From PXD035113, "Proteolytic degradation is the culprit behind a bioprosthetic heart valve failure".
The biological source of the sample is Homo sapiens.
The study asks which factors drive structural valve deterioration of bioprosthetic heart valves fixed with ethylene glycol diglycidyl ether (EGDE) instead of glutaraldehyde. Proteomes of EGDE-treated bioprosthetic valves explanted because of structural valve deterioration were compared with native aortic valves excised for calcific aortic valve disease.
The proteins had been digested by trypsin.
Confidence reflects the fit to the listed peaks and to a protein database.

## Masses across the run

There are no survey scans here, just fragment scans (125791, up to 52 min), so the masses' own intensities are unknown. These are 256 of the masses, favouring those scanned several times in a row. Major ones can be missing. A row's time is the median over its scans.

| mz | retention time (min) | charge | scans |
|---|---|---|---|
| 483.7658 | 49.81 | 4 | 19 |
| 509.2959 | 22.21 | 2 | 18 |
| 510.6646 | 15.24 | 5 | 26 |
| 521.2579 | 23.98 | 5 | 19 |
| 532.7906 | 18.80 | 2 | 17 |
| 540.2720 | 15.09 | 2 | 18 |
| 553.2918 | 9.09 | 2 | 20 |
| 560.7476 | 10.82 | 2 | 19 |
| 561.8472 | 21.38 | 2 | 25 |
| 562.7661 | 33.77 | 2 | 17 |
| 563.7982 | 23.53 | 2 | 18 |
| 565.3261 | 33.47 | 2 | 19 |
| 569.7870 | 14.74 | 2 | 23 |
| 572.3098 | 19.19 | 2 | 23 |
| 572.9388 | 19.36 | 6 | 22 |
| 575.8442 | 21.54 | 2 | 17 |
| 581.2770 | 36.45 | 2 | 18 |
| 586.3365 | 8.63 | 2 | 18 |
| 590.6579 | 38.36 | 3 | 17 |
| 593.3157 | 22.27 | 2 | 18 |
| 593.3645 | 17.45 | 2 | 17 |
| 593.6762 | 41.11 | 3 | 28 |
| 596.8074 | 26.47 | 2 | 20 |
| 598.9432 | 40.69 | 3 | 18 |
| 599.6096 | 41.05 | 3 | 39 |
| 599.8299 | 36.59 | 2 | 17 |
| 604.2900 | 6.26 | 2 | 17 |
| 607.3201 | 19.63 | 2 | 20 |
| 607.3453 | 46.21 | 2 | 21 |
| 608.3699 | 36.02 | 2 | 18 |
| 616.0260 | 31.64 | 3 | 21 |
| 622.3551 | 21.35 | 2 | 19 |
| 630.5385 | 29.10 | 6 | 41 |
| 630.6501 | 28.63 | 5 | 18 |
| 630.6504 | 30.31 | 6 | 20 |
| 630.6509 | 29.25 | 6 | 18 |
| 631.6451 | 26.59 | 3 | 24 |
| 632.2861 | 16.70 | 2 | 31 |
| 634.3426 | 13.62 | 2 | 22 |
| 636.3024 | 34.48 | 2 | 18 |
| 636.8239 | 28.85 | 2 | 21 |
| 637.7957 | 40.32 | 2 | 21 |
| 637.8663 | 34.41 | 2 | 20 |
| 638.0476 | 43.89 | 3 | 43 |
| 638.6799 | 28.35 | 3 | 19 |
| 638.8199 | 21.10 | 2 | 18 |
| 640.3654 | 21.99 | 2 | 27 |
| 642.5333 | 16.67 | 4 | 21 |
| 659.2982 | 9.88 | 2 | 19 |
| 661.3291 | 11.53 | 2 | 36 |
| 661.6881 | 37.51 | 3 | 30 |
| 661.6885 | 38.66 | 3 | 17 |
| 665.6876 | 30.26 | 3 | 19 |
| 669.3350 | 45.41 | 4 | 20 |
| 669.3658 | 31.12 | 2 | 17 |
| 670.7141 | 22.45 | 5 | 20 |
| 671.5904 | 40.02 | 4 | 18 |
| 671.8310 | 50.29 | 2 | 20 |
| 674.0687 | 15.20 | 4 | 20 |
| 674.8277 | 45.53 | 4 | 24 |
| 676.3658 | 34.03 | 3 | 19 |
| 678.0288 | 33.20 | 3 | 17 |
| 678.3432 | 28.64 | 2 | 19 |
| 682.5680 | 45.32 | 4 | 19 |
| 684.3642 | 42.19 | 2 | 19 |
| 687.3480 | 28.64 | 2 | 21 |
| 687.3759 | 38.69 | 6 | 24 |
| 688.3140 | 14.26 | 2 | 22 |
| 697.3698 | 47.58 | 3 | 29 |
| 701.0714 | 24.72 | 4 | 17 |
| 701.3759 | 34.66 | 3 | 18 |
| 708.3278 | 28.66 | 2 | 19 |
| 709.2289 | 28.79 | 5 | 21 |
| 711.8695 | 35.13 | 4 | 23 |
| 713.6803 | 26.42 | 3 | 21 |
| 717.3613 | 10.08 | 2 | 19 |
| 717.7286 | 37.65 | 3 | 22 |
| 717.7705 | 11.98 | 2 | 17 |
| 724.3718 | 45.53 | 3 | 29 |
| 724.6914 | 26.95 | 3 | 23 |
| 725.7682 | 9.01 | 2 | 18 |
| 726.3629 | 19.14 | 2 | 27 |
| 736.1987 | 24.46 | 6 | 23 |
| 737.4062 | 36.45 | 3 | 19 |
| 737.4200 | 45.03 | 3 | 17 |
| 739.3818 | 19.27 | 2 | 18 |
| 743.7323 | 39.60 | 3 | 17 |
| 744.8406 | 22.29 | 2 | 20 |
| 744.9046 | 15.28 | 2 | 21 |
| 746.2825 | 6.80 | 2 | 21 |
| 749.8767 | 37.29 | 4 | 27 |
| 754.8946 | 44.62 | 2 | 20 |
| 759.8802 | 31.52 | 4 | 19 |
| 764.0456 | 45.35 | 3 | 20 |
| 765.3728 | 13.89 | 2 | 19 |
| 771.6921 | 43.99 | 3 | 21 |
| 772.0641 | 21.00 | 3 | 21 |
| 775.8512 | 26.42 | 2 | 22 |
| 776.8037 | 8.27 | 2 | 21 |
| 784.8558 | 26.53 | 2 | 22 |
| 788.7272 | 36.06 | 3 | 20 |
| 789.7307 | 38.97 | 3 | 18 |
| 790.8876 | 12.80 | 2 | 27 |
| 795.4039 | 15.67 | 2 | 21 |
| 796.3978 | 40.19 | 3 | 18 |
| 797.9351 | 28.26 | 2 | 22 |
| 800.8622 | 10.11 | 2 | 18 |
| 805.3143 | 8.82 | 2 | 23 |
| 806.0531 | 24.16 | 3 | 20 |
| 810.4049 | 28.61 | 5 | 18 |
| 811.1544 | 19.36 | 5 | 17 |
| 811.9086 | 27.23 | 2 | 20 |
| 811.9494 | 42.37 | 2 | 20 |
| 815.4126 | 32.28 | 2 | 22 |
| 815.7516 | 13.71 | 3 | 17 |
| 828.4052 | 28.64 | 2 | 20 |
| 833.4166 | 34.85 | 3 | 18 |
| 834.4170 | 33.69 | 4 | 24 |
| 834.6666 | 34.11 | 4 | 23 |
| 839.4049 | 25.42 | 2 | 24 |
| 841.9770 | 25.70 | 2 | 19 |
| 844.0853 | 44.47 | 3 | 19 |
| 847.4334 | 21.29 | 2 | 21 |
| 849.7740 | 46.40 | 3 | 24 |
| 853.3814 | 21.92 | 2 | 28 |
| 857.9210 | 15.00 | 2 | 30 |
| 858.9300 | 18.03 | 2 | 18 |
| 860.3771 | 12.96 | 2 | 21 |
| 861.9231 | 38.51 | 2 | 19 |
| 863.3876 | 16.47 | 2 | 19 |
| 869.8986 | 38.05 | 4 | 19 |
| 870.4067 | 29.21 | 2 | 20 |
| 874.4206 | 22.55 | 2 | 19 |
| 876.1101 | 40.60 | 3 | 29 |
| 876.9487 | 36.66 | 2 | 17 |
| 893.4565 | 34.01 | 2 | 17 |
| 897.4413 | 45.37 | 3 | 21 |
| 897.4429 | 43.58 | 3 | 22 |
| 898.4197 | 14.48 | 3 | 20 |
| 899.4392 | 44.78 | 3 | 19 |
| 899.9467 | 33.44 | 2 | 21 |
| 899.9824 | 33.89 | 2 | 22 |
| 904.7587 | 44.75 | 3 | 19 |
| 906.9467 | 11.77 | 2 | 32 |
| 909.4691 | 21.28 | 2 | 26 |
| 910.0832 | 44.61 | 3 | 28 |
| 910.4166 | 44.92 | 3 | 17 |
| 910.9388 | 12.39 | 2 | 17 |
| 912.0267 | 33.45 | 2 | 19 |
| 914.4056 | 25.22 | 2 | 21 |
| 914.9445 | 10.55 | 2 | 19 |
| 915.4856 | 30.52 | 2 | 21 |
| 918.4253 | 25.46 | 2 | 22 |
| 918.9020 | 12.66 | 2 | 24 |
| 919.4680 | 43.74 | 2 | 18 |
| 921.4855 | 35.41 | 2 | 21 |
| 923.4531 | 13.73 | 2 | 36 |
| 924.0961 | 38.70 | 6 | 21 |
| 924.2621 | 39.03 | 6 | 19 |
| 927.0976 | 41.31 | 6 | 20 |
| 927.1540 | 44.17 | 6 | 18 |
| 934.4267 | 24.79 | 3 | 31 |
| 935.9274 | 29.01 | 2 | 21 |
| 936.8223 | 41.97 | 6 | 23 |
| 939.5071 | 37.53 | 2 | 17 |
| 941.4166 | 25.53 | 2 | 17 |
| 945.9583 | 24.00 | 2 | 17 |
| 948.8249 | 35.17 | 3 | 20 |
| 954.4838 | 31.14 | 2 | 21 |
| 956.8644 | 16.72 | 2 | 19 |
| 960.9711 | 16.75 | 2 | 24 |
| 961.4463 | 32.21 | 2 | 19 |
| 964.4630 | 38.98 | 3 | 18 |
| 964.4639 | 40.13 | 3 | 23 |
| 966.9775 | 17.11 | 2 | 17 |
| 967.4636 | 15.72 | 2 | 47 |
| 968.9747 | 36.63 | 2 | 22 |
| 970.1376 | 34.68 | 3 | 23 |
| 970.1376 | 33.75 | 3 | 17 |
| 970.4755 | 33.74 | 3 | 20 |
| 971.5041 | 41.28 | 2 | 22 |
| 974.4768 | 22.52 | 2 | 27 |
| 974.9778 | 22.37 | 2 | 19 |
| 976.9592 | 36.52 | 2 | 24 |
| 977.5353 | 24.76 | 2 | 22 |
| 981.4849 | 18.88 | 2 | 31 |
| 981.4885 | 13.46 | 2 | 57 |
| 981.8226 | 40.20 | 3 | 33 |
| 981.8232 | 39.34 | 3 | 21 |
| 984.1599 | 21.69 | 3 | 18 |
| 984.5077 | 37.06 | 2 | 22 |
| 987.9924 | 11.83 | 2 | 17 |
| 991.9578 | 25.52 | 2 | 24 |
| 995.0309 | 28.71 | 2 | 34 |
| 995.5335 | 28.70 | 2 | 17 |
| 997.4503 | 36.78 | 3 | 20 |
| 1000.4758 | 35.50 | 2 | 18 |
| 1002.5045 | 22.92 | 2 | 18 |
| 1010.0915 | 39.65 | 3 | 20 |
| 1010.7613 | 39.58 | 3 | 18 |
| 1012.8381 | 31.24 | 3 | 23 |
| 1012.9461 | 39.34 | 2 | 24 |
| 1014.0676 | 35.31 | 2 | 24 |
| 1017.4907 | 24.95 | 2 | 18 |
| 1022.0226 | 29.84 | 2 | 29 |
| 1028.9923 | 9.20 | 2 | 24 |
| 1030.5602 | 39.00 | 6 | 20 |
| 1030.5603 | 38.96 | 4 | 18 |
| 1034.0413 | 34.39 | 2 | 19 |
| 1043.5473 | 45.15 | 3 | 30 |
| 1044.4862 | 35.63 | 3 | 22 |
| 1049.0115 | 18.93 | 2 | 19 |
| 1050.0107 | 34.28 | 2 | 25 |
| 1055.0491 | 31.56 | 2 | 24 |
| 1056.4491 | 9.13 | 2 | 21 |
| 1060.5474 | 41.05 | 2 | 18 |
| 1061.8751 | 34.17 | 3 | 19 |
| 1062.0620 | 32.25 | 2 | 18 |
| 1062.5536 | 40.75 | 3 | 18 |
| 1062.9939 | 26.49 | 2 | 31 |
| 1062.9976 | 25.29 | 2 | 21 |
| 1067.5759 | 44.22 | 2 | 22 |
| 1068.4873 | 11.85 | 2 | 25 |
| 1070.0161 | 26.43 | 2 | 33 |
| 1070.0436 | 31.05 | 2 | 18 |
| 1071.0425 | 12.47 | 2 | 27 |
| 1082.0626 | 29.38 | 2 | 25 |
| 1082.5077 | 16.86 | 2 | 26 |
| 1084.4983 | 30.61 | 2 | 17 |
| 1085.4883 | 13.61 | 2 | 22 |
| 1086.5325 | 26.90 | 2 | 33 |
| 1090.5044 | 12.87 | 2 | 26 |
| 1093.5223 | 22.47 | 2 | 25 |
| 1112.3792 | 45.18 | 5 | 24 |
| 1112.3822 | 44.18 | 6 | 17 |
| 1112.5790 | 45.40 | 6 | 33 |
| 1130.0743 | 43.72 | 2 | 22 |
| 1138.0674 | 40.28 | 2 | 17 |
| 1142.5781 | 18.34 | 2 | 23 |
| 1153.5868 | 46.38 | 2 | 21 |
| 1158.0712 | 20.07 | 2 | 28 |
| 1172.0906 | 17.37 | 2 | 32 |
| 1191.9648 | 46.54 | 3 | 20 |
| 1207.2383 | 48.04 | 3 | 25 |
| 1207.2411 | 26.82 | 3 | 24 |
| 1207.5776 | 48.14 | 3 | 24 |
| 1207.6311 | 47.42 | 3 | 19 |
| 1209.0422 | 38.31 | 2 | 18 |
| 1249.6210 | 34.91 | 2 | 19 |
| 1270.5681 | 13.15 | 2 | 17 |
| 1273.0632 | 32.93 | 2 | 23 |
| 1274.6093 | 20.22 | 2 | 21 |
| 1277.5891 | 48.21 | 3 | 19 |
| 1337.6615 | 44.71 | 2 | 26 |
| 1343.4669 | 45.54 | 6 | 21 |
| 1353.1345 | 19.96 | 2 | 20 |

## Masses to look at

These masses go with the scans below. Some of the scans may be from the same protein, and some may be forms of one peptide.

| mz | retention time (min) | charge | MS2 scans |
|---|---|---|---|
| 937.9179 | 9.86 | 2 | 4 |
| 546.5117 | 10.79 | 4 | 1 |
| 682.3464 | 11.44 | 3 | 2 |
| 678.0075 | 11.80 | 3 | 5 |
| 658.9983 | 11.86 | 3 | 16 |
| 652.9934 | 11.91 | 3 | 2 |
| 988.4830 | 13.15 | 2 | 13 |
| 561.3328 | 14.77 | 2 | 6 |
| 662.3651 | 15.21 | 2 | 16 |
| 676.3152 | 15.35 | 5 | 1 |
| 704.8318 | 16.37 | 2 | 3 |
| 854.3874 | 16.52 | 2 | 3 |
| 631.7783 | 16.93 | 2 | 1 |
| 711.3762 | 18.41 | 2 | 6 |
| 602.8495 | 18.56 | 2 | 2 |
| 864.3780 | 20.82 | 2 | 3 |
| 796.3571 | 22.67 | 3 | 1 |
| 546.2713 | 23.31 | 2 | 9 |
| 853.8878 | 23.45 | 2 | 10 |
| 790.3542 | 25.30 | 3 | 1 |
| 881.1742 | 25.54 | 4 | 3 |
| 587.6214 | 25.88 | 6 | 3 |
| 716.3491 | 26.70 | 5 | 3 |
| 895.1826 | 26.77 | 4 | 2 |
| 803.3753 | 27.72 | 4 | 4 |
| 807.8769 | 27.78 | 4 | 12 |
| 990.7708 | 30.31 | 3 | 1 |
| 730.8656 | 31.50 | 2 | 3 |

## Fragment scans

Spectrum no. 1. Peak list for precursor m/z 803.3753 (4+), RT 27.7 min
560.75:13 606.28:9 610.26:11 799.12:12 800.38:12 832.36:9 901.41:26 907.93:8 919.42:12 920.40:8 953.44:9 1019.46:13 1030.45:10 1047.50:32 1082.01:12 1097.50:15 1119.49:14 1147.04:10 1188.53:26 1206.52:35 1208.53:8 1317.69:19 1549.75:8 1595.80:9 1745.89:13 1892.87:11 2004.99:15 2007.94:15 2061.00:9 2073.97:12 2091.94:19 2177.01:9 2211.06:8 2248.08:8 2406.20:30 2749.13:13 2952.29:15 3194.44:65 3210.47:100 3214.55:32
Fragment annotation: 606.28 -> y5; 1119.49 -> y10; 1206.52 -> y11 +S; 1892.87 -> y17; 832.36 -> b6; 953.44 -> b16²⁺; 1082.01 -> b19²⁺ +VSA; 901.41 -> y8-H2O; 1030.45 -> y9-H2O; 1188.53 -> y11-H2O; 2952.29 -> y26-NH3; 800.38 -> b14-NH3²⁺; 2073.97 -> b18-H2O; 799.12 -> parent-NH3⁴⁺; 3210.47 -> parent
Best candidate: LKC[Carbamidomethyl]DEWSVNSVGKIEC[Carbamidomethyl]VSAETT[Dehydrated]EDC[Carbamidomethyl]IAK
Reliability: 0.15
Other candidates: LKC[Carbamidomethyl]DEWSVNSVGKIEC[Carbamidomethyl]VSAET[Dehydrated]TEDC[Carbamidomethyl]IAK (confidence 0.15); LKC[Carbamidomethyl]DEWSVNSVGKIEC[Carbamidomethyl]VSAETTE[Dehydrated]DC[Carbamidomethyl]IAK (confidence 0.10)
The fragments leave the site open.

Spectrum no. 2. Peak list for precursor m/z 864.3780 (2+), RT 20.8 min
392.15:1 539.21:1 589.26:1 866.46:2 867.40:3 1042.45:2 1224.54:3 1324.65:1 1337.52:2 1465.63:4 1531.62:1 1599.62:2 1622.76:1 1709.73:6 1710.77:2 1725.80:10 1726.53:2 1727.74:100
Fragment annotation: 1042.45 -> y10; 1465.63 -> y13 +EFF; 392.15 -> b3 +FDE; 539.21 -> b4 +F; 1727.74 -> parent
Best candidate: FDEFFSEGC[Carbamidomethyl]APGSKK with a sodium ion in place of a proton (+21.982 Da); the site is not settled
Reliability: 0.40
Other candidates: n/a

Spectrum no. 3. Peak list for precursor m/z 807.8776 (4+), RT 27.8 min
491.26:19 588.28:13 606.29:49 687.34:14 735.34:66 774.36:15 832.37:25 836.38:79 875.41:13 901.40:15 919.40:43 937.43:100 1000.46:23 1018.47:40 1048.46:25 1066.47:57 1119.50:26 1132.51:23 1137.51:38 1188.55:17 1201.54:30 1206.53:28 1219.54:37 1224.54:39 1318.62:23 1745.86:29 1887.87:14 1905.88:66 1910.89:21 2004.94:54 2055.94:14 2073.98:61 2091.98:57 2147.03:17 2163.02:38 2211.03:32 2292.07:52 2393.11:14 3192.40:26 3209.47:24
Fragment annotation: 491.26 -> y4; 606.29 -> y5 +D; 735.34 -> y6 +E; 836.38 -> y7 +T; 937.43 -> y8 +T; 1066.47 -> y9 +E; 1137.51 -> y10 +A; 1224.54 -> y11 +S; 1910.89 -> y17; 2211.03 -> y20 +NSV; 832.37 -> b6; 919.40 -> b7 +S; 1018.47 -> b8 +V; 1132.51 -> b9 +N; 1219.54 -> b10 +S; 1318.62 -> b11 +V; 1745.86 -> b15; 1905.88 -> b16 +C[Carbamidomethyl]; 2004.94 -> b17 +V; 2091.98 -> b18 +S; 2163.02 -> b19 +A; 2292.07 -> b20 +E; 2393.11 -> b21 +T; 588.28 -> y5-H2O; 1048.46 -> y9-H2O; 1119.50 -> y10-H2O; 1206.53 -> y11-H2O; 1000.46 -> b8-H2O; 1201.54 -> b10-H2O; 1887.87 -> b16-H2O; 2073.98 -> b18-H2O; 1188.55 -> b21-NH3²⁺
Best candidate: LKC[Carbamidomethyl]DEWSVNSVGKIEC[Carbamidomethyl]VSAETTEDC[Carbamidomethyl]IAK
Reliability: 0.99
Other candidates: n/a

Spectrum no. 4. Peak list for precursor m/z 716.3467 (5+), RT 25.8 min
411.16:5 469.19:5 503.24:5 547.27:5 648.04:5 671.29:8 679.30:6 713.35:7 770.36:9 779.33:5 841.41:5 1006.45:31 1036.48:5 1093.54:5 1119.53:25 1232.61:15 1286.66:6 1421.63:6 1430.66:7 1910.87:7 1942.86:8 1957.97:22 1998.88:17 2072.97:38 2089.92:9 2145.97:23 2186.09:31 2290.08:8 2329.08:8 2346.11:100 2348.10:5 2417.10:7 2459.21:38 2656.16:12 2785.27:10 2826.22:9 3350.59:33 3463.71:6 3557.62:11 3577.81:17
Fragment annotation: 770.36 -> y6; 841.41 -> y7 +A; 1957.97 -> y16; 2072.97 -> y17 +D; 2186.09 -> y18 +L; 1093.54 -> y18²⁺; 2346.11 -> y19 +C[Carbamidomethyl]; 2459.21 -> y20 +L; 1286.66 -> y21²⁺ +L; 3350.59 -> y27; 3463.71 -> y28 +L; 1006.45 -> b8; 1119.53 -> b9 +L; 1232.61 -> b10 +L; 2329.08 -> y19-NH3
Best candidate: NLNEKDYELLC[Carbamidomethyl]LDGTRK[Carbamidomethyl]PVEEYANC[Carbamidomethyl]HLAR
Reliability: 0.15
Other candidates: NLNEKDYELLC[Carbamidomethyl]LDGTRKPVE[Carbamidomethyl]EYANC[Carbamidomethyl]HLAR (confidence 0.10); NLNEKDYELLC[Carbamidomethyl]LDGTRKPVEE[Carbamidomethyl]YANC[Carbamidomethyl]HLAR (confidence 0.10)
The fragments leave the site open.

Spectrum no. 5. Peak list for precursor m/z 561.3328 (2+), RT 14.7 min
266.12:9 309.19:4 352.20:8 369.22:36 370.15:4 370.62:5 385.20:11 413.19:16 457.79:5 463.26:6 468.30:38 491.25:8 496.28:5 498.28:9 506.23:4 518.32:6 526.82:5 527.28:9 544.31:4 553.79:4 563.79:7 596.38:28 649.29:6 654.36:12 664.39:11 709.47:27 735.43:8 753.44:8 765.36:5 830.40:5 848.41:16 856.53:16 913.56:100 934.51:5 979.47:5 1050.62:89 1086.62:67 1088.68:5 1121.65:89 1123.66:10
Fragment annotation: 369.22 -> y3 +PPR; 468.30 -> y4 +V; 596.38 -> y5 +K; 709.47 -> y6 +L; 856.53 -> y7 +F; 913.56 -> y8 +G; 1050.62 -> y9 +H; 266.12 -> b3 +AHG; 413.19 -> b4 +F; 753.44 -> b7 +LKV; 735.43 -> b7-H2O; 385.20 -> a4; 1121.65 -> parent
Best candidate: AHGFLKVPPR
Reliability: 0.99
Other candidates: n/a

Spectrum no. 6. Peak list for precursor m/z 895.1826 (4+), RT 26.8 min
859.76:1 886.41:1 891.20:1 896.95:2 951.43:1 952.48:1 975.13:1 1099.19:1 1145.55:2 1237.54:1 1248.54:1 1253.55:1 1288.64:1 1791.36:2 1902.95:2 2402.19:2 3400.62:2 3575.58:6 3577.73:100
Fragment annotation: no ion series assigned
Best candidate: none found

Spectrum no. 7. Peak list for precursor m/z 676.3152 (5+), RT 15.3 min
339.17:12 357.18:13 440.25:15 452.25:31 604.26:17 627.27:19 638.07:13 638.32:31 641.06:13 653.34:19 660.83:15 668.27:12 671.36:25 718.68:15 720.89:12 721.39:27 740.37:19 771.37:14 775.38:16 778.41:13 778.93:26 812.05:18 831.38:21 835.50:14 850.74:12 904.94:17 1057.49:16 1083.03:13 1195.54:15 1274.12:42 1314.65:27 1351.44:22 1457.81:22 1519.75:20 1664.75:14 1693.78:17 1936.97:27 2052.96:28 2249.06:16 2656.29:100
Fragment annotation: 778.41 -> y6; 1195.54 -> y9 +WC[Carbamidomethyl]A; 1519.75 -> y12 +PVK; 1936.97 -> y15 +EC[Carbamidomethyl]K; 1274.12 -> y21²⁺; 671.36 -> b6; 831.38 -> b7 +C[Carbamidomethyl]; 1057.49 -> b9 +PE; 653.34 -> b6-H2O; 1083.03 -> b19-H2O²⁺
Best candidate: NLREGTC[Carbamidomethyl]PEAPTDEC[Carbamidomethyl]KPVKWC[Carbamidomethyl]ALSHHER
Reliability: 0.60
Other candidates: n/a

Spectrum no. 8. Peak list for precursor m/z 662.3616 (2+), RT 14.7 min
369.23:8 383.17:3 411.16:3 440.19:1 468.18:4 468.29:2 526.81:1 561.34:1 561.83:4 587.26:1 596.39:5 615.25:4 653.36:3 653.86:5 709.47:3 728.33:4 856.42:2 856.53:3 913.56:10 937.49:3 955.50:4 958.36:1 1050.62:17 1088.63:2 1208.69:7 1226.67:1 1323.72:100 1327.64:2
Against scan 5, the neutral mass is about 202.06 Da heavier. Shared peaks include scan 5's y3, y4, y5, y6, y7, y8 and y9. Moved by the same mass: that scan's b3 to 468.18 (b5 here), b4 to 615.25 (b6 here), b7 to 955.50 (b9 here).
Fragment annotation: 369.23 -> y3 +PPR; 468.29 -> y4 +V; 596.39 -> y5 +K; 709.47 -> y6 +L; 856.53 -> y7 +F; 913.56 -> y8 +G; 1050.62 -> y9 +H; 561.34 -> y10²⁺ +A; 1208.69 -> y11 +S; 411.16 -> b4; 468.18 -> b5 +G; 615.25 -> b6 +F; 728.33 -> b7 +L; 856.42 -> b8 +K; 955.50 -> b9 +V; 937.49 -> b9-H2O; 383.17 -> a4; 440.19 -> a5; 587.26 -> a6; 653.36 -> parent-H2O²⁺; 653.86 -> parent-NH3²⁺; 1323.72 -> parent
Best candidate: DSAHGFLKVPPR
Reliability: 0.99
Other candidates: n/a

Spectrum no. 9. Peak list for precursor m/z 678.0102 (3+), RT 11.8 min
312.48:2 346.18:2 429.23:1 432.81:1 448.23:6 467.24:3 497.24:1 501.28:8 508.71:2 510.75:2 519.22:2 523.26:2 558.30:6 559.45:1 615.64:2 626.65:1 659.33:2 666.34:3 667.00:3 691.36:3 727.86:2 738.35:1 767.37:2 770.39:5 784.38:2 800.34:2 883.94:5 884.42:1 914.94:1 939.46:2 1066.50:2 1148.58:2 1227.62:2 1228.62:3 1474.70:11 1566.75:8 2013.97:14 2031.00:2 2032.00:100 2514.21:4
Fragment annotation: no ion series assigned
Best candidate: none found

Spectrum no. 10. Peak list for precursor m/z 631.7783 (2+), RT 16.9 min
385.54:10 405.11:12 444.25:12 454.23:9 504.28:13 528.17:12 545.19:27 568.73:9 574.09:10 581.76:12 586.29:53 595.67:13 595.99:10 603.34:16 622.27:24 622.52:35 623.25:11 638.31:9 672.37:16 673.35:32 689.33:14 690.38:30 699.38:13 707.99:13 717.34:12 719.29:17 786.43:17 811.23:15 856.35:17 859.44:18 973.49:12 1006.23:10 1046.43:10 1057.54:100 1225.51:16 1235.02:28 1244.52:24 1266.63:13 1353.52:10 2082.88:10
Fragment annotation: 504.28 -> y5; 603.34 -> y6 +V; 672.37 -> y7 +S[Dehydrated]; 405.11 -> b3 +C[Carbamidomethyl]DE
Best candidate: C[Carbamidomethyl]DEWS[Dehydrated]VNSVGK
Reliability: 0.25
Other candidates: C[Carbamidomethyl]DE[Dehydrated]WSVNSVGK (confidence 0.05); C[Carbamidomethyl]D[Dehydrated]EWSVNSVGK (confidence 0.05)
The fragments leave the site open.

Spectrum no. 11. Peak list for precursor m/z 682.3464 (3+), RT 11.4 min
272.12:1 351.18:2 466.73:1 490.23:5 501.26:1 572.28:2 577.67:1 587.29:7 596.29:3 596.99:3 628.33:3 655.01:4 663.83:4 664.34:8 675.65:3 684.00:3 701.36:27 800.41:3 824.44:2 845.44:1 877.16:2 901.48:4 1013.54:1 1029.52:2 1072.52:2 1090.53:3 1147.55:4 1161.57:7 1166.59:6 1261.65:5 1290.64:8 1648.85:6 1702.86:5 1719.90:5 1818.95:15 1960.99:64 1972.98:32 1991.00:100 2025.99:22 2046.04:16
Fragment annotation: 701.36 -> y7; 351.18 -> y7²⁺; 901.48 -> y9 +TV; 1029.52 -> y10 +Q; 1166.59 -> y11 +H; 1702.86 -> y14 +FVK[Hex]; 272.12 -> b3 +GDV; 490.23 -> b5 +AF; 587.29 -> y6-NH3; 664.34 -> b11-NH3²⁺
Best candidate: GDVAFVK[Hex]HQTVPQNTGGK
Reliability: 0.40
Other candidates: n/a

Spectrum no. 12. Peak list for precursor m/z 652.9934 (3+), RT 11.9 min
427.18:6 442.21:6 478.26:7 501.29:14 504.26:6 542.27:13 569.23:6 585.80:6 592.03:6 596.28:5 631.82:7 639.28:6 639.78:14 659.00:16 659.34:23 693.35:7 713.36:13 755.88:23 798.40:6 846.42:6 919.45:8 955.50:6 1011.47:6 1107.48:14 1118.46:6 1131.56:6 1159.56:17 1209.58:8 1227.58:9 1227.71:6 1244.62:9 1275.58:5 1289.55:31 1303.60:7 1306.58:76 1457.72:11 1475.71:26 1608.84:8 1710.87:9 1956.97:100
Fragment annotation: 501.29 -> y4; 713.36 -> y6 +PD; 955.50 -> y8 +KN; 478.26 -> y8²⁺; 585.80 -> y11²⁺ +TGG; 1608.84 -> y15; 846.42 -> y16²⁺ +T[Dehydrated]; 1244.62 -> b12; 1227.58 -> b12-NH3; 1956.97 -> parent
Best candidate: HQT[Dehydrated]VPQNTGGKNPDPWAK
Reliability: 0.30
Other candidates: HQTVPQNT[Dehydrated]GGKNPDPWAK (confidence 0.05)
The fragments leave the site open.

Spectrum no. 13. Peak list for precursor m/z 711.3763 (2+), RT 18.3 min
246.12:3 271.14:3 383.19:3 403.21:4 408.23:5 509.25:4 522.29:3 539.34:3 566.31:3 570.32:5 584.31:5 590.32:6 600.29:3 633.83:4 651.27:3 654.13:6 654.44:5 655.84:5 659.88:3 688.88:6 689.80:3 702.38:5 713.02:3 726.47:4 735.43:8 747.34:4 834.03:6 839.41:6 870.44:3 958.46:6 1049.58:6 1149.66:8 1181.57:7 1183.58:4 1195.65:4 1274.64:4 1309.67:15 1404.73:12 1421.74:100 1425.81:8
Fragment annotation: 958.46 -> b8; 702.38 -> parent-H2O²⁺; 1421.74 -> parent
Best candidate: [Carbamidomethyl]-C[Carbamidomethyl]LVEKGDVAFVK
Reliability: 0.20
Other candidates: C[Carbamidomethyl]LVEK[Carbamidomethyl]GDVAFVK (confidence 0.10); C[Carbamidomethyl]LVE[Carbamidomethyl]KGDVAFVK (confidence 0.05); C[Carbamidomethyl]LVEKGD[Carbamidomethyl]VAFVK (confidence 0.05)
The fragments leave the site open.

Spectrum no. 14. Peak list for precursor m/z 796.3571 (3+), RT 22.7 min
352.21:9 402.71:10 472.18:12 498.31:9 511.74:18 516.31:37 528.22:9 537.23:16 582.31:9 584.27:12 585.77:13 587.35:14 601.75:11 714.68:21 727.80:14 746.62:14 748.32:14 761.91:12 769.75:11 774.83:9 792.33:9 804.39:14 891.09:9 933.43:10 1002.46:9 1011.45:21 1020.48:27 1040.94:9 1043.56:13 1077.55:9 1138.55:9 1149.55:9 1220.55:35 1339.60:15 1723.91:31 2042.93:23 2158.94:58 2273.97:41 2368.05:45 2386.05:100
Fragment annotation: 516.31 -> y5; 587.35 -> y6 +A; 804.39 -> y8 +GC[Carbamidomethyl]; 402.71 -> y8²⁺; 933.43 -> y9 +E; 1020.48 -> y10 +S; 584.27 -> y11²⁺ +F; 1011.45 -> y17²⁺; 2158.94 -> y18 +H; 2273.97 -> y19 +N[Deamidated]; 537.23 -> b8²⁺; 727.80 -> b11²⁺ +FFS; 792.33 -> b12²⁺ +E; 498.31 -> y5-H2O; 1002.46 -> y10-H2O; 1149.55 -> y11-H2O; 528.22 -> b8-H2O²⁺; 601.75 -> b9-H2O²⁺
Best candidate: IN[Deamidated]HC[Carbamidomethyl]RFDEFFSEGC[Carbamidomethyl]APGSKK
Reliability: 0.95
Other candidates: n/a

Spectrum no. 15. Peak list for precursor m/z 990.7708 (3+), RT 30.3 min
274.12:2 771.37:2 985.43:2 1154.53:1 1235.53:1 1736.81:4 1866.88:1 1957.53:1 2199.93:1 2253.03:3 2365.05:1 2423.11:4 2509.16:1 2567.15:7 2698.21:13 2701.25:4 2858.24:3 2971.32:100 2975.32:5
Fragment annotation: no ion series assigned
Best candidate: unknown

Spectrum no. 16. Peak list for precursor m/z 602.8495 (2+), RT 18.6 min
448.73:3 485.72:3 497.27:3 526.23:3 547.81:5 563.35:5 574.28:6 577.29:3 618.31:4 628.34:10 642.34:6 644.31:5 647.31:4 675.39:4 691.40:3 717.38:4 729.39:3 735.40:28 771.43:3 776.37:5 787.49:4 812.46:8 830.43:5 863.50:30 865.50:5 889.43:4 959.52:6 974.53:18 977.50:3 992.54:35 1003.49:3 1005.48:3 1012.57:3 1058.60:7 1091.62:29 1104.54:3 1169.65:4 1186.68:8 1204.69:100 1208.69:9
Fragment annotation: 563.35 -> y5; 735.40 -> y7 +GD; 863.50 -> y8 +K; 992.54 -> y9 +E; 1091.62 -> y10 +V; 642.34 -> b6; 812.46 -> b8 +VA; 959.52 -> b9 +F; 1058.60 -> b10 +V; 717.38 -> y7-H2O; 974.53 -> y9-H2O; 1204.69 -> parent
Best candidate: LVEKGDVAFVK
Reliability: 0.99
Other candidates: n/a

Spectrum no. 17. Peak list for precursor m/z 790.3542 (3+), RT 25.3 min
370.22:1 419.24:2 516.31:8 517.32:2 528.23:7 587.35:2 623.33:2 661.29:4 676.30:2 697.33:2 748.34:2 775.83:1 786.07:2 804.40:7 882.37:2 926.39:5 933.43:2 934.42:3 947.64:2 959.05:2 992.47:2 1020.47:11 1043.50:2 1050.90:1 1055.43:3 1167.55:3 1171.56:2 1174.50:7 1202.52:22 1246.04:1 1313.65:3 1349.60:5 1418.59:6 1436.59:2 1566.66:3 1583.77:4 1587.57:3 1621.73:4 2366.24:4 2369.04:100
Fragment annotation: 516.31 -> y5; 587.35 -> y6 +A; 804.40 -> y8 +GC[Carbamidomethyl]; 933.43 -> y9 +E; 1020.47 -> y10 +S; 1167.55 -> y11 +F; 926.39 -> b7; 1055.43 -> b8 +E; 528.23 -> b8²⁺; 1202.52 -> b9 +F; 1349.60 -> b10 +F; 1436.59 -> b11 +S; 1418.59 -> b11-H2O; 1174.50 -> a9; 2369.04 -> parent
Best candidate: IN[Ammonia-loss]HC[Carbamidomethyl]RFDEFFSEGC[Carbamidomethyl]APGSKK
Reliability: 0.35
Other candidates: n/a

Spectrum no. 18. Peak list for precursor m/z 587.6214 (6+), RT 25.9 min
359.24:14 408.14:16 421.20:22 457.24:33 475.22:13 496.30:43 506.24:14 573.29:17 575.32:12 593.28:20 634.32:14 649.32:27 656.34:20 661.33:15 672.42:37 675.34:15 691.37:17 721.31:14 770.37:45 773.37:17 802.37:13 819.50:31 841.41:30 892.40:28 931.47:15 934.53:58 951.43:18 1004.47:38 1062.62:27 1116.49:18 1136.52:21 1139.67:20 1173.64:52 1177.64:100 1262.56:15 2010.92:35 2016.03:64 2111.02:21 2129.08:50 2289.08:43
Fragment annotation: 359.24 -> y3 +LAR; 496.30 -> y4 +H; 656.34 -> y5 +C[Carbamidomethyl]; 770.37 -> y6 +N; 841.41 -> y7 +A; 421.20 -> y7²⁺; 1004.47 -> y8 +Y; 1262.56 -> y10 +EE; 634.32 -> y16³⁺; 2129.08 -> y18 +LD; 2289.08 -> y19 +C[Carbamidomethyl]; 1116.49 -> y9-NH3; 2111.02 -> y18-H2O; 1136.52 -> y19-NH3²⁺; 802.37 -> b13-NH3²⁺; 408.14 -> int DYE
Best candidate: NLNEKDYELLC[Carbamidomethyl]LDGTRKPVEEYANC[Carbamidomethyl]HLAR
Reliability: 0.90
Other candidates: n/a

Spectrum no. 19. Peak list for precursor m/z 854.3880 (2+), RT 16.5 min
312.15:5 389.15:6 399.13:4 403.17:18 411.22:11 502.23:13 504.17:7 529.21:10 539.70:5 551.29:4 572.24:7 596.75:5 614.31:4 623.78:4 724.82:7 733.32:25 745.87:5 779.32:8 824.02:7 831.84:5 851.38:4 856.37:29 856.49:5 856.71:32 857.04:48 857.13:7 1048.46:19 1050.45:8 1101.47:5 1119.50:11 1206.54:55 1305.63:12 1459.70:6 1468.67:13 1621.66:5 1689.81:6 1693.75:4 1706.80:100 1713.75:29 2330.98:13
Fragment annotation: 1048.46 -> y9; 1119.50 -> y10 +A; 1206.54 -> y11 +S; 733.32 -> y13²⁺ +C[Carbamidomethyl]V; 403.17 -> b3 +IEC[Carbamidomethyl]; 502.23 -> b4 +V; 1101.47 -> y10-H2O; 389.15 -> int EC[Carbamidomethyl]V
Best candidate: IEC[Carbamidomethyl]VSAET[Dehydrated]TEDC[Carbamidomethyl]IAK
Reliability: 0.10
Other candidates: IEC[Carbamidomethyl]VSAETT[Dehydrated]EDC[Carbamidomethyl]IAK (confidence 0.10); IEC[Carbamidomethyl]VSAETTE[Dehydrated]DC[Carbamidomethyl]IAK (confidence 0.05); IEC[Carbamidomethyl]VSAE[Dehydrated]TTEDC[Carbamidomethyl]IAK (confidence 0.05)
The fragments leave the site open.

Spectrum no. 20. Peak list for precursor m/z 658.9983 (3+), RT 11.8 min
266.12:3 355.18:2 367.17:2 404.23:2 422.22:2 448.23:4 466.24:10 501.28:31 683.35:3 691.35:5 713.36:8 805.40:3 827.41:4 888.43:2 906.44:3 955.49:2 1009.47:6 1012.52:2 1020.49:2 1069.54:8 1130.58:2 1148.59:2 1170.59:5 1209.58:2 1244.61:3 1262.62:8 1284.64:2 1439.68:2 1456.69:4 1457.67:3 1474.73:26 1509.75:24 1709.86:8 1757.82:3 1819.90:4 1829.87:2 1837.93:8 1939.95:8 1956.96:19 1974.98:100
Fragment annotation: 404.23 -> y3 +WAK; 501.28 -> y4 +P; 713.36 -> y6 +PD; 827.41 -> y7 +N; 955.49 -> y8 +K; 1012.52 -> y9 +G; 1069.54 -> y10 +G; 1170.59 -> y11 +T; 1284.64 -> y12 +N; 1509.75 -> y14 +PQ; 1709.86 -> y16 +TV; 1837.93 -> y17 +Q; 266.12 -> b2 +HQ; 367.17 -> b3 +T; 466.24 -> b4 +V; 691.35 -> b6 +PQ; 805.40 -> b7 +N; 906.44 -> b8 +T; 1020.49 -> b10 +GG; 1148.59 -> b11 +K; 1262.62 -> b12 +N; 1474.73 -> b14 +PD; 1757.82 -> b16 +PW; 1819.90 -> y17-H2O; 448.23 -> b4-H2O; 888.43 -> b8-H2O; 1130.58 -> b11-H2O; 1244.61 -> b12-H2O; 1456.69 -> b14-H2O; 1457.67 -> b14-NH3; 1974.98 -> parent; 355.18 -> int PWA
Best candidate: HQTVPQNTGGKNPDPWAK
Reliability: 0.99
Other candidates: n/a

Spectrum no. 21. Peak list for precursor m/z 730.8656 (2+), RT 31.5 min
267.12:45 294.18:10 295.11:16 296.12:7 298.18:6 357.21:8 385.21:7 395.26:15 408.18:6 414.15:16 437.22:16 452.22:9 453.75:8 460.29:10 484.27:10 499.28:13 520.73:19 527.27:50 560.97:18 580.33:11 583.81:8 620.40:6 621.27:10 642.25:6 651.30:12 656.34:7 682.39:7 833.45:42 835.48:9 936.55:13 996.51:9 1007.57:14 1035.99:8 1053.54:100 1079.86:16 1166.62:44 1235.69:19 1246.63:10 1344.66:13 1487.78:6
Fragment annotation: 460.29 -> y4; 833.45 -> y7 +E[Dehydrated]YV; 996.51 -> y8 +Y; 1053.54 -> y9 +G; 527.27 -> y9²⁺; 1166.62 -> y10 +L; 583.81 -> y10²⁺; 295.11 -> b2 +MY; 656.34 -> y11-H2O²⁺; 267.12 -> a2
Best candidate: MYLGYE[Dehydrated]YVTAIR
Reliability: 0.35
Other candidates: n/a

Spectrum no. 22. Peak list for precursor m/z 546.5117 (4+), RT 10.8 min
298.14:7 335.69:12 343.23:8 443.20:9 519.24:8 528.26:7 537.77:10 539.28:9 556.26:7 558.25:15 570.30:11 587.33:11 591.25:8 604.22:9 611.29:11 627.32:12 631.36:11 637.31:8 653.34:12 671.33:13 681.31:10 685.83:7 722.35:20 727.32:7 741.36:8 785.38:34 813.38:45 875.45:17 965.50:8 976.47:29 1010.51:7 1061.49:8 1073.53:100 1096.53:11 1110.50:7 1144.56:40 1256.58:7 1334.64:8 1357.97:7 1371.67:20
Fragment annotation: 343.23 -> y3 +PVK; 631.36 -> y5 +C[Carbamidomethyl]K; 976.47 -> y8 +TDE; 1073.53 -> y9 +P; 1144.56 -> y10 +A; 637.31 -> y11²⁺ +E; 685.83 -> y12²⁺ +P; 570.30 -> b5; 653.34 -> b6 +T[Dehydrated]; 813.38 -> b7 +C[Carbamidomethyl]; 1110.50 -> b10 +PEA; 528.26 -> y9-H2O²⁺; 1256.58 -> y11-NH3; 785.38 -> a7; 298.14 -> int PEA
Best candidate: NLREGT[Dehydrated]C[Carbamidomethyl]PEAPTDEC[Carbamidomethyl]KPVK
Reliability: 0.35
Other candidates: n/a

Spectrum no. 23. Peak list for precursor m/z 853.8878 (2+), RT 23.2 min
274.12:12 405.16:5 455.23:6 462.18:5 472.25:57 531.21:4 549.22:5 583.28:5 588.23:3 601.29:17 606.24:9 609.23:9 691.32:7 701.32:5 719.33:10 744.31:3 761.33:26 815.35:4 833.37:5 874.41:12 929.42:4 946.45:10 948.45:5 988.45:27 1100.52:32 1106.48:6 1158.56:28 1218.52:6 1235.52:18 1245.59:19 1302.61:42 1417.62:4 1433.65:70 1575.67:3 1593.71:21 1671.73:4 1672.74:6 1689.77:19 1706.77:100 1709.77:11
Fragment annotation: 472.25 -> y4; 601.29 -> y5 +E; 761.33 -> y6 +C[Carbamidomethyl]; 874.41 -> y7 +L; 988.45 -> y8 +N; 1158.56 -> y10 +GL; 1245.59 -> y11 +S; 1302.61 -> y12 +G; 1433.65 -> y13 +M; 274.12 -> b2 +LC[Carbamidomethyl]; 405.16 -> b3 +M; 462.18 -> b4 +G; 549.22 -> b5 +S; 606.24 -> b6 +G; 719.33 -> b7 +L; 833.37 -> b8 +N; 946.45 -> b9 +L; 1106.48 -> b10 +C[Carbamidomethyl]; 1235.52 -> b11 +E; 455.23 -> y4-NH3; 1575.67 -> y14-H2O; 531.21 -> b5-H2O; 588.23 -> b6-H2O; 701.32 -> b7-H2O; 815.35 -> b8-H2O; 929.42 -> b9-NH3; 1706.77 -> parent
Best candidate: LC[Carbamidomethyl]MGSGLNLC[Carbamidomethyl]EPNNK
Reliability: 0.99
Other candidates: n/a

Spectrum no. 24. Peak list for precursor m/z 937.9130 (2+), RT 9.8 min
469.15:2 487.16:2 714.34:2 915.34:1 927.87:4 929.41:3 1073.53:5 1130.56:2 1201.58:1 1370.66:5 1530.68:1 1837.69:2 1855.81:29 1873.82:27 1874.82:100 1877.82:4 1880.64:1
Fragment annotation: 1073.53 -> y9; 1370.66 -> y12 +PEA; 1530.68 -> y13 +C[Carbamidomethyl]; 487.16 -> b4-H2O; 929.41 -> parent-NH3²⁺; 1874.82 -> parent
Best candidate: [Carbamidomethyl]-EGTC[Carbamidomethyl]PEAPTDEC[Carbamidomethyl]KPVK
Reliability: 0.30
Other candidates: E[Carbamidomethyl]GTC[Carbamidomethyl]PEAPTDEC[Carbamidomethyl]KPVK (confidence 0.10)
The fragments leave the site open.

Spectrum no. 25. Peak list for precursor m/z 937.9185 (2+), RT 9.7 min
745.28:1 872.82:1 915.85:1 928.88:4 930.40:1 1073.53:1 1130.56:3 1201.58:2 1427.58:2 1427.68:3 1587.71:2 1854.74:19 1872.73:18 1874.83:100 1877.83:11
Fragment annotation: 1130.56 -> y9; 1201.58 -> y10 +A; 1427.68 -> y12 +PE; 1587.71 -> y13 +C[Carbamidomethyl]; 745.28 -> b7; 1874.83 -> parent
Best candidate: EGTC[Carbamidomethyl]PEAPTDEC[Carbamidomethyl]K[Carbamidomethyl]PVK
Reliability: 0.15
Other candidates: EGTC[Carbamidomethyl]PEAPTDE[Carbamidomethyl]C[Carbamidomethyl]KPVK (confidence 0.10); EGTC[Carbamidomethyl]PEAPTD[Carbamidomethyl]EC[Carbamidomethyl]KPVK (confidence 0.10)
The fragments leave the site open.

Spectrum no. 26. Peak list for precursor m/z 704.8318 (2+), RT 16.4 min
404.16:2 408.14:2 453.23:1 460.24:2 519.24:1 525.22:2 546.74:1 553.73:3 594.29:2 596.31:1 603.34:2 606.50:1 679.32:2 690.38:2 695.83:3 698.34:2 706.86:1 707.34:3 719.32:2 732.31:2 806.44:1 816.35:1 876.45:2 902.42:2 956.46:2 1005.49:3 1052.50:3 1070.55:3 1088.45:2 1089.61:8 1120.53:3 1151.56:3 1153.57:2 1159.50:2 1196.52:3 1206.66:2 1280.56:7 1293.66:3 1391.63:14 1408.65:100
Fragment annotation: 603.34 -> y6; 690.38 -> y7 +S; 876.45 -> y8 +W; 1005.49 -> y9 +E; 1120.53 -> y10 +D; 1280.56 -> y11 +C[Carbamidomethyl]; 404.16 -> b3 +KC[Carbamidomethyl]D; 553.73 -> b9²⁺; 1088.45 -> b9-H2O; 695.83 -> parent-H2O²⁺; 1408.65 -> parent
Best candidate: KC[Carbamidomethyl]DEWSVNSVGK
Reliability: 0.90
Other candidates: n/a

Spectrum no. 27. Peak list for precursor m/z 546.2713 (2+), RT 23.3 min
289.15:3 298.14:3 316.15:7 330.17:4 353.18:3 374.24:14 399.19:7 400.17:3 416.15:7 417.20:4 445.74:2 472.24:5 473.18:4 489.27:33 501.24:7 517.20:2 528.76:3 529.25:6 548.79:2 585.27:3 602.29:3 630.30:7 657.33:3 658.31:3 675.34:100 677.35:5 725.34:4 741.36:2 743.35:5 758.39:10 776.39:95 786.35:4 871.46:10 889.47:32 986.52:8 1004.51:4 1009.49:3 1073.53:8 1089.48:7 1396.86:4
Fragment annotation: 374.24 -> y3 +NLK; 489.27 -> y4 +D; 675.34 -> y5 +W; 776.39 -> y6 +T; 889.47 -> y7 +L; 1004.51 -> y8 +D; 316.15 -> b3 +SDL; 417.20 -> b4 +T; 472.24 -> y4-NH3; 657.33 -> y5-H2O; 658.31 -> y5-NH3; 758.39 -> y6-H2O; 871.46 -> y7-H2O; 298.14 -> b3-H2O; 399.19 -> b4-H2O; 585.27 -> b5-H2O; 330.17 -> int DLT; 416.15 -> int WDN
Best candidate: SDLTWDNLK
Reliability: 0.99
Other candidates: n/a

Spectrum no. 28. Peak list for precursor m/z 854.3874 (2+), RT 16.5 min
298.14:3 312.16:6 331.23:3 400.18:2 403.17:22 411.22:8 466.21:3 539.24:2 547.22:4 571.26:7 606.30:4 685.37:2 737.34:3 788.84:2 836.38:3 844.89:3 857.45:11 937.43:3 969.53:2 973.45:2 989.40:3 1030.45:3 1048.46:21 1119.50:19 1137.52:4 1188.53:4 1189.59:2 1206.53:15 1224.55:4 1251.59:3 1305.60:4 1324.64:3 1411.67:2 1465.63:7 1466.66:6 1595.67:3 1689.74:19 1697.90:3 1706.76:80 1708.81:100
Against scan 3, this peptide measures about 1520.72 Da lighter. Recurring here: that scan's y5, y7 and y8.
Fragment annotation: 606.30 -> y5; 836.38 -> y7 +TE; 937.43 -> y8 +T; 1048.46 -> y9 +E[Dehydrated]; 1119.50 -> y10 +A; 1206.53 -> y11 +S; 1305.60 -> y12 +V; 1465.63 -> y13 +C[Carbamidomethyl]; 403.17 -> b3 +IEC[Carbamidomethyl]; 1030.45 -> y9-H2O; 788.84 -> y14-H2O²⁺; 571.26 -> b5-H2O
Best candidate: IEC[Carbamidomethyl]VSAE[Dehydrated]TTEDC[Carbamidomethyl]IAK
Reliability: 0.80
Other candidates: IEC[Carbamidomethyl]VSAET[Dehydrated]TEDC[Carbamidomethyl]IAK (confidence 0.05)
The fragments leave the site open.

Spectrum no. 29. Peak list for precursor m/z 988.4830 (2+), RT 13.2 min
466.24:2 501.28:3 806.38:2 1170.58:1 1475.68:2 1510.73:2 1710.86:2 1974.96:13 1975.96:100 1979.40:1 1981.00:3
Fragment annotation: 501.28 -> y4; 1170.58 -> y11; 1510.73 -> y14 +PQN[Deamidated]; 1710.86 -> y16 +TV; 466.24 -> b4; 806.38 -> b7 +PQN[Deamidated]; 1475.68 -> b14; 1975.96 -> parent
Best candidate: HQTVPQN[Deamidated]TGGKNPDPWAK
Reliability: 0.45
Other candidates: HQTVPQ[Deamidated]NTGGKNPDPWAK (confidence 0.10)
The fragments leave the site open.

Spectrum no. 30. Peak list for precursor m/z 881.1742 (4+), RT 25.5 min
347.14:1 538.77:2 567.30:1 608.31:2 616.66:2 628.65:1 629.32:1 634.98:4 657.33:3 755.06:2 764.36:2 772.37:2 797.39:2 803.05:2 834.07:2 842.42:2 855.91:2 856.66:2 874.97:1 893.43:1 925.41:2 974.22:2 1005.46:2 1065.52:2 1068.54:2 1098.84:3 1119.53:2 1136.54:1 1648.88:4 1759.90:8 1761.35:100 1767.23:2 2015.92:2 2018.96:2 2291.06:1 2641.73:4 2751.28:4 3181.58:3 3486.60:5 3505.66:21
Fragment annotation: 1005.46 -> y8; 1065.52 -> y18²⁺; 1098.84 -> y27³⁺; 1136.54 -> y28³⁺ +L; 1119.53 -> b9; 2751.28 -> b23; 608.31 -> b10-NH3²⁺
Best candidate: NLNEKDYELLC[Carbamidomethyl]LDGTRKPVEEYAN[Deamidated]C[Carbamidomethyl]HLAR
Reliability: 0.40
Other candidates: n/a

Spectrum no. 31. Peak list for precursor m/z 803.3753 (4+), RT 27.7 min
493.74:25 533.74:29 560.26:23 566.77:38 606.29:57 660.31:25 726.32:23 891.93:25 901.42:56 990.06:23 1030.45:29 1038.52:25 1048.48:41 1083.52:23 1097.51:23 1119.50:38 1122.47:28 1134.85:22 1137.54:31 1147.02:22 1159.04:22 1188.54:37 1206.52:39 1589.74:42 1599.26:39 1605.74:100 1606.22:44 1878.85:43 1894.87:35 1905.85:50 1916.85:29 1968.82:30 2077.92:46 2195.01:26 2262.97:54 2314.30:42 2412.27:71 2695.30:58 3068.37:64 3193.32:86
Fragment annotation: 606.29 -> y5; 1119.50 -> y10; 560.26 -> y10²⁺; 1206.52 -> y11 +S; 566.77 -> b9²⁺; 1905.85 -> b16; 1137.54 -> b20²⁺; 1030.45 -> y9-H2O; 1188.54 -> y11-H2O; 1605.74 -> parent²⁺
Best candidate: LKC[Carbamidomethyl]DEWSVNSVGKIEC[Carbamidomethyl]VSAE[Dehydrated]TTEDC[Carbamidomethyl]IAK
Reliability: 0.15
Other candidates: LKC[Carbamidomethyl]DEWSVNSVGKIEC[Carbamidomethyl]VSAET[Dehydrated]TEDC[Carbamidomethyl]IAK (confidence 0.10); LKC[Carbamidomethyl]DEWSVNSVGKIEC[Carbamidomethyl]VSAETT[Dehydrated]EDC[Carbamidomethyl]IAK (confidence 0.10); LKC[Carbamidomethyl]DEWSVNSVGKIEC[Carbamidomethyl]VSAETTE[Dehydrated]DC[Carbamidomethyl]IAK (confidence 0.05)
The fragments leave the site open.

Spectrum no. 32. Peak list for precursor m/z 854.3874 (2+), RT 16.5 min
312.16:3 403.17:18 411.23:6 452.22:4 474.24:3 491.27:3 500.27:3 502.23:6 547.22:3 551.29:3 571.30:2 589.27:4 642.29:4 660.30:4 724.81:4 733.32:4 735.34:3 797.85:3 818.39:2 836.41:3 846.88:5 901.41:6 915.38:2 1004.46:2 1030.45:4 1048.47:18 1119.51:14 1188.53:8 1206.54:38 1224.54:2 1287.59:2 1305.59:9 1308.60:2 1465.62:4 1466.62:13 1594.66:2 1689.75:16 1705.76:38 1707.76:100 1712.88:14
Fragment annotation: 491.27 -> y4; 735.34 -> y6 +ED; 1048.47 -> y9 +ET[Dehydrated]T; 1119.51 -> y10 +A; 1206.54 -> y11 +S; 1305.59 -> y12 +V; 1465.62 -> y13 +C[Carbamidomethyl]; 733.32 -> y13²⁺; 1594.66 -> y14 +E; 797.85 -> y14²⁺; 403.17 -> b3 +IEC[Carbamidomethyl]; 502.23 -> b4 +V; 589.27 -> b5 +S; 660.30 -> b6 +A; 474.24 -> y4-NH3; 901.41 -> y8-H2O; 1030.45 -> y9-H2O; 1188.53 -> y11-H2O; 1287.59 -> y12-H2O; 724.81 -> y13-NH3²⁺; 642.29 -> b6-H2O; 1707.76 -> parent
Best candidate: IEC[Carbamidomethyl]VSAET[Dehydrated]TEDC[Carbamidomethyl]IAK
Reliability: 0.40
Other candidates: IEC[Carbamidomethyl]VSAETT[Dehydrated]EDC[Carbamidomethyl]IAK (confidence 0.40)
The fragments leave the site open.

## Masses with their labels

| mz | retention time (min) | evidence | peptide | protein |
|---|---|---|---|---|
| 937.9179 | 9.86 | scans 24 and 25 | [Carbamidomethyl]-EGTC[Carbamidomethyl]PEAPTDEC[Carbamidomethyl]KPVK (only a guess) | TF, if the peptide is right |
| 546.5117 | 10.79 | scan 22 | NLREGT[Dehydrated]C[Carbamidomethyl]PEAPTDEC[Carbamidomethyl]KPVK (only a guess) | TF, if the peptide is right |
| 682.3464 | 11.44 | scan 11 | GDVAFVK[Hex]HQTVPQNTGGK (only a guess) | TF, if the peptide is right |
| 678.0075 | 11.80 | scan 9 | unknown | - |
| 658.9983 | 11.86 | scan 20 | HQTVPQNTGGKNPDPWAK | TF |
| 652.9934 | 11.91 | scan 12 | HQT[Dehydrated]VPQNTGGKNPDPWAK (only a guess) | TF, if the peptide is right |
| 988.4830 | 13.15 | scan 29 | HQTVPQN[Deamidated]TGGKNPDPWAK (only a guess) | TF, if the peptide is right |
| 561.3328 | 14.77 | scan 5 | AHGFLKVPPR | TF |
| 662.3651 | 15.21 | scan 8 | DSAHGFLKVPPR | TF |
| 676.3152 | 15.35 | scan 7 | NLREGTC[Carbamidomethyl]PEAPTDEC[Carbamidomethyl]KPVKWC[Carbamidomethyl]ALSHHER (uncertain) | TF, if the peptide is right |
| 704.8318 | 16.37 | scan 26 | KC[Carbamidomethyl]DEWSVNSVGK | TF |
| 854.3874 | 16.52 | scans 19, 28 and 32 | IEC[Carbamidomethyl]VSAE[Dehydrated]TTEDC[Carbamidomethyl]IAK (site uncertain) | TF |
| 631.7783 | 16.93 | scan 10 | C[Carbamidomethyl]DEWS[Dehydrated]VNSVGK (only a guess) | TF, if the peptide is right |
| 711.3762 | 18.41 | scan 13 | [Carbamidomethyl]-C[Carbamidomethyl]LVEKGDVAFVK (only a guess) | TF, if the peptide is right |
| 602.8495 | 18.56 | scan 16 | LVEKGDVAFVK | TF |
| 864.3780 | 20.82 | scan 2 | FDEFFSEGC[Carbamidomethyl]APGSKK and a sodium ion in place of a proton (+21.982 Da), position not fixed by the fragments (only a guess) | TF, if the peptide is right |
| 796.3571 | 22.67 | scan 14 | IN[Deamidated]HC[Carbamidomethyl]RFDEFFSEGC[Carbamidomethyl]APGSKK | TF |
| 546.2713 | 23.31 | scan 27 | SDLTWDNLK | TF |
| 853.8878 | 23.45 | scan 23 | LC[Carbamidomethyl]MGSGLNLC[Carbamidomethyl]EPNNK | TF |
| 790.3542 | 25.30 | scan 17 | IN[Ammonia-loss]HC[Carbamidomethyl]RFDEFFSEGC[Carbamidomethyl]APGSKK (only a guess) | TF, if the peptide is right |
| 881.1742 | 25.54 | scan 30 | NLNEKDYELLC[Carbamidomethyl]LDGTRKPVEEYAN[Deamidated]C[Carbamidomethyl]HLAR (only a guess) | TF, if the peptide is right |
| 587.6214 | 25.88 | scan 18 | NLNEKDYELLC[Carbamidomethyl]LDGTRKPVEEYANC[Carbamidomethyl]HLAR | TF |
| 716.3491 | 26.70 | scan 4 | NLNEKDYELLC[Carbamidomethyl]LDGTRK[Carbamidomethyl]PVEEYANC[Carbamidomethyl]HLAR (only a guess) | TF, if the peptide is right |
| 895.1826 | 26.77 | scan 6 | unknown | - |
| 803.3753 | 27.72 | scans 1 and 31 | LKC[Carbamidomethyl]DEWSVNSVGKIEC[Carbamidomethyl]VSAETT[Dehydrated]EDC[Carbamidomethyl]IAK (only a guess) | TF, if the peptide is right |
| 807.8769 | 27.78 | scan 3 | LKC[Carbamidomethyl]DEWSVNSVGKIEC[Carbamidomethyl]VSAETTEDC[Carbamidomethyl]IAK | TF |
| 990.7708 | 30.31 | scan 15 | unknown | - |
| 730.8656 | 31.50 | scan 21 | MYLGYE[Dehydrated]YVTAIR (only a guess) | TF, if the peptide is right |

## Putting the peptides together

- Scans 3, 5, 8, 14, 16, 18, 20, 23, 26, 27, 28 and 32: 11 peptides of Serotransferrin (TF, P02787). These scans cover residues 316-327, 372-399, 456-464, 490-509, 516-530 and 543-600 of its 698 residues. Scans 1, 2, 4, 7, 10, 11, 12, 13, 17, 19, 21, 22, 24, 25, 29, 30 and 31 may belong here too.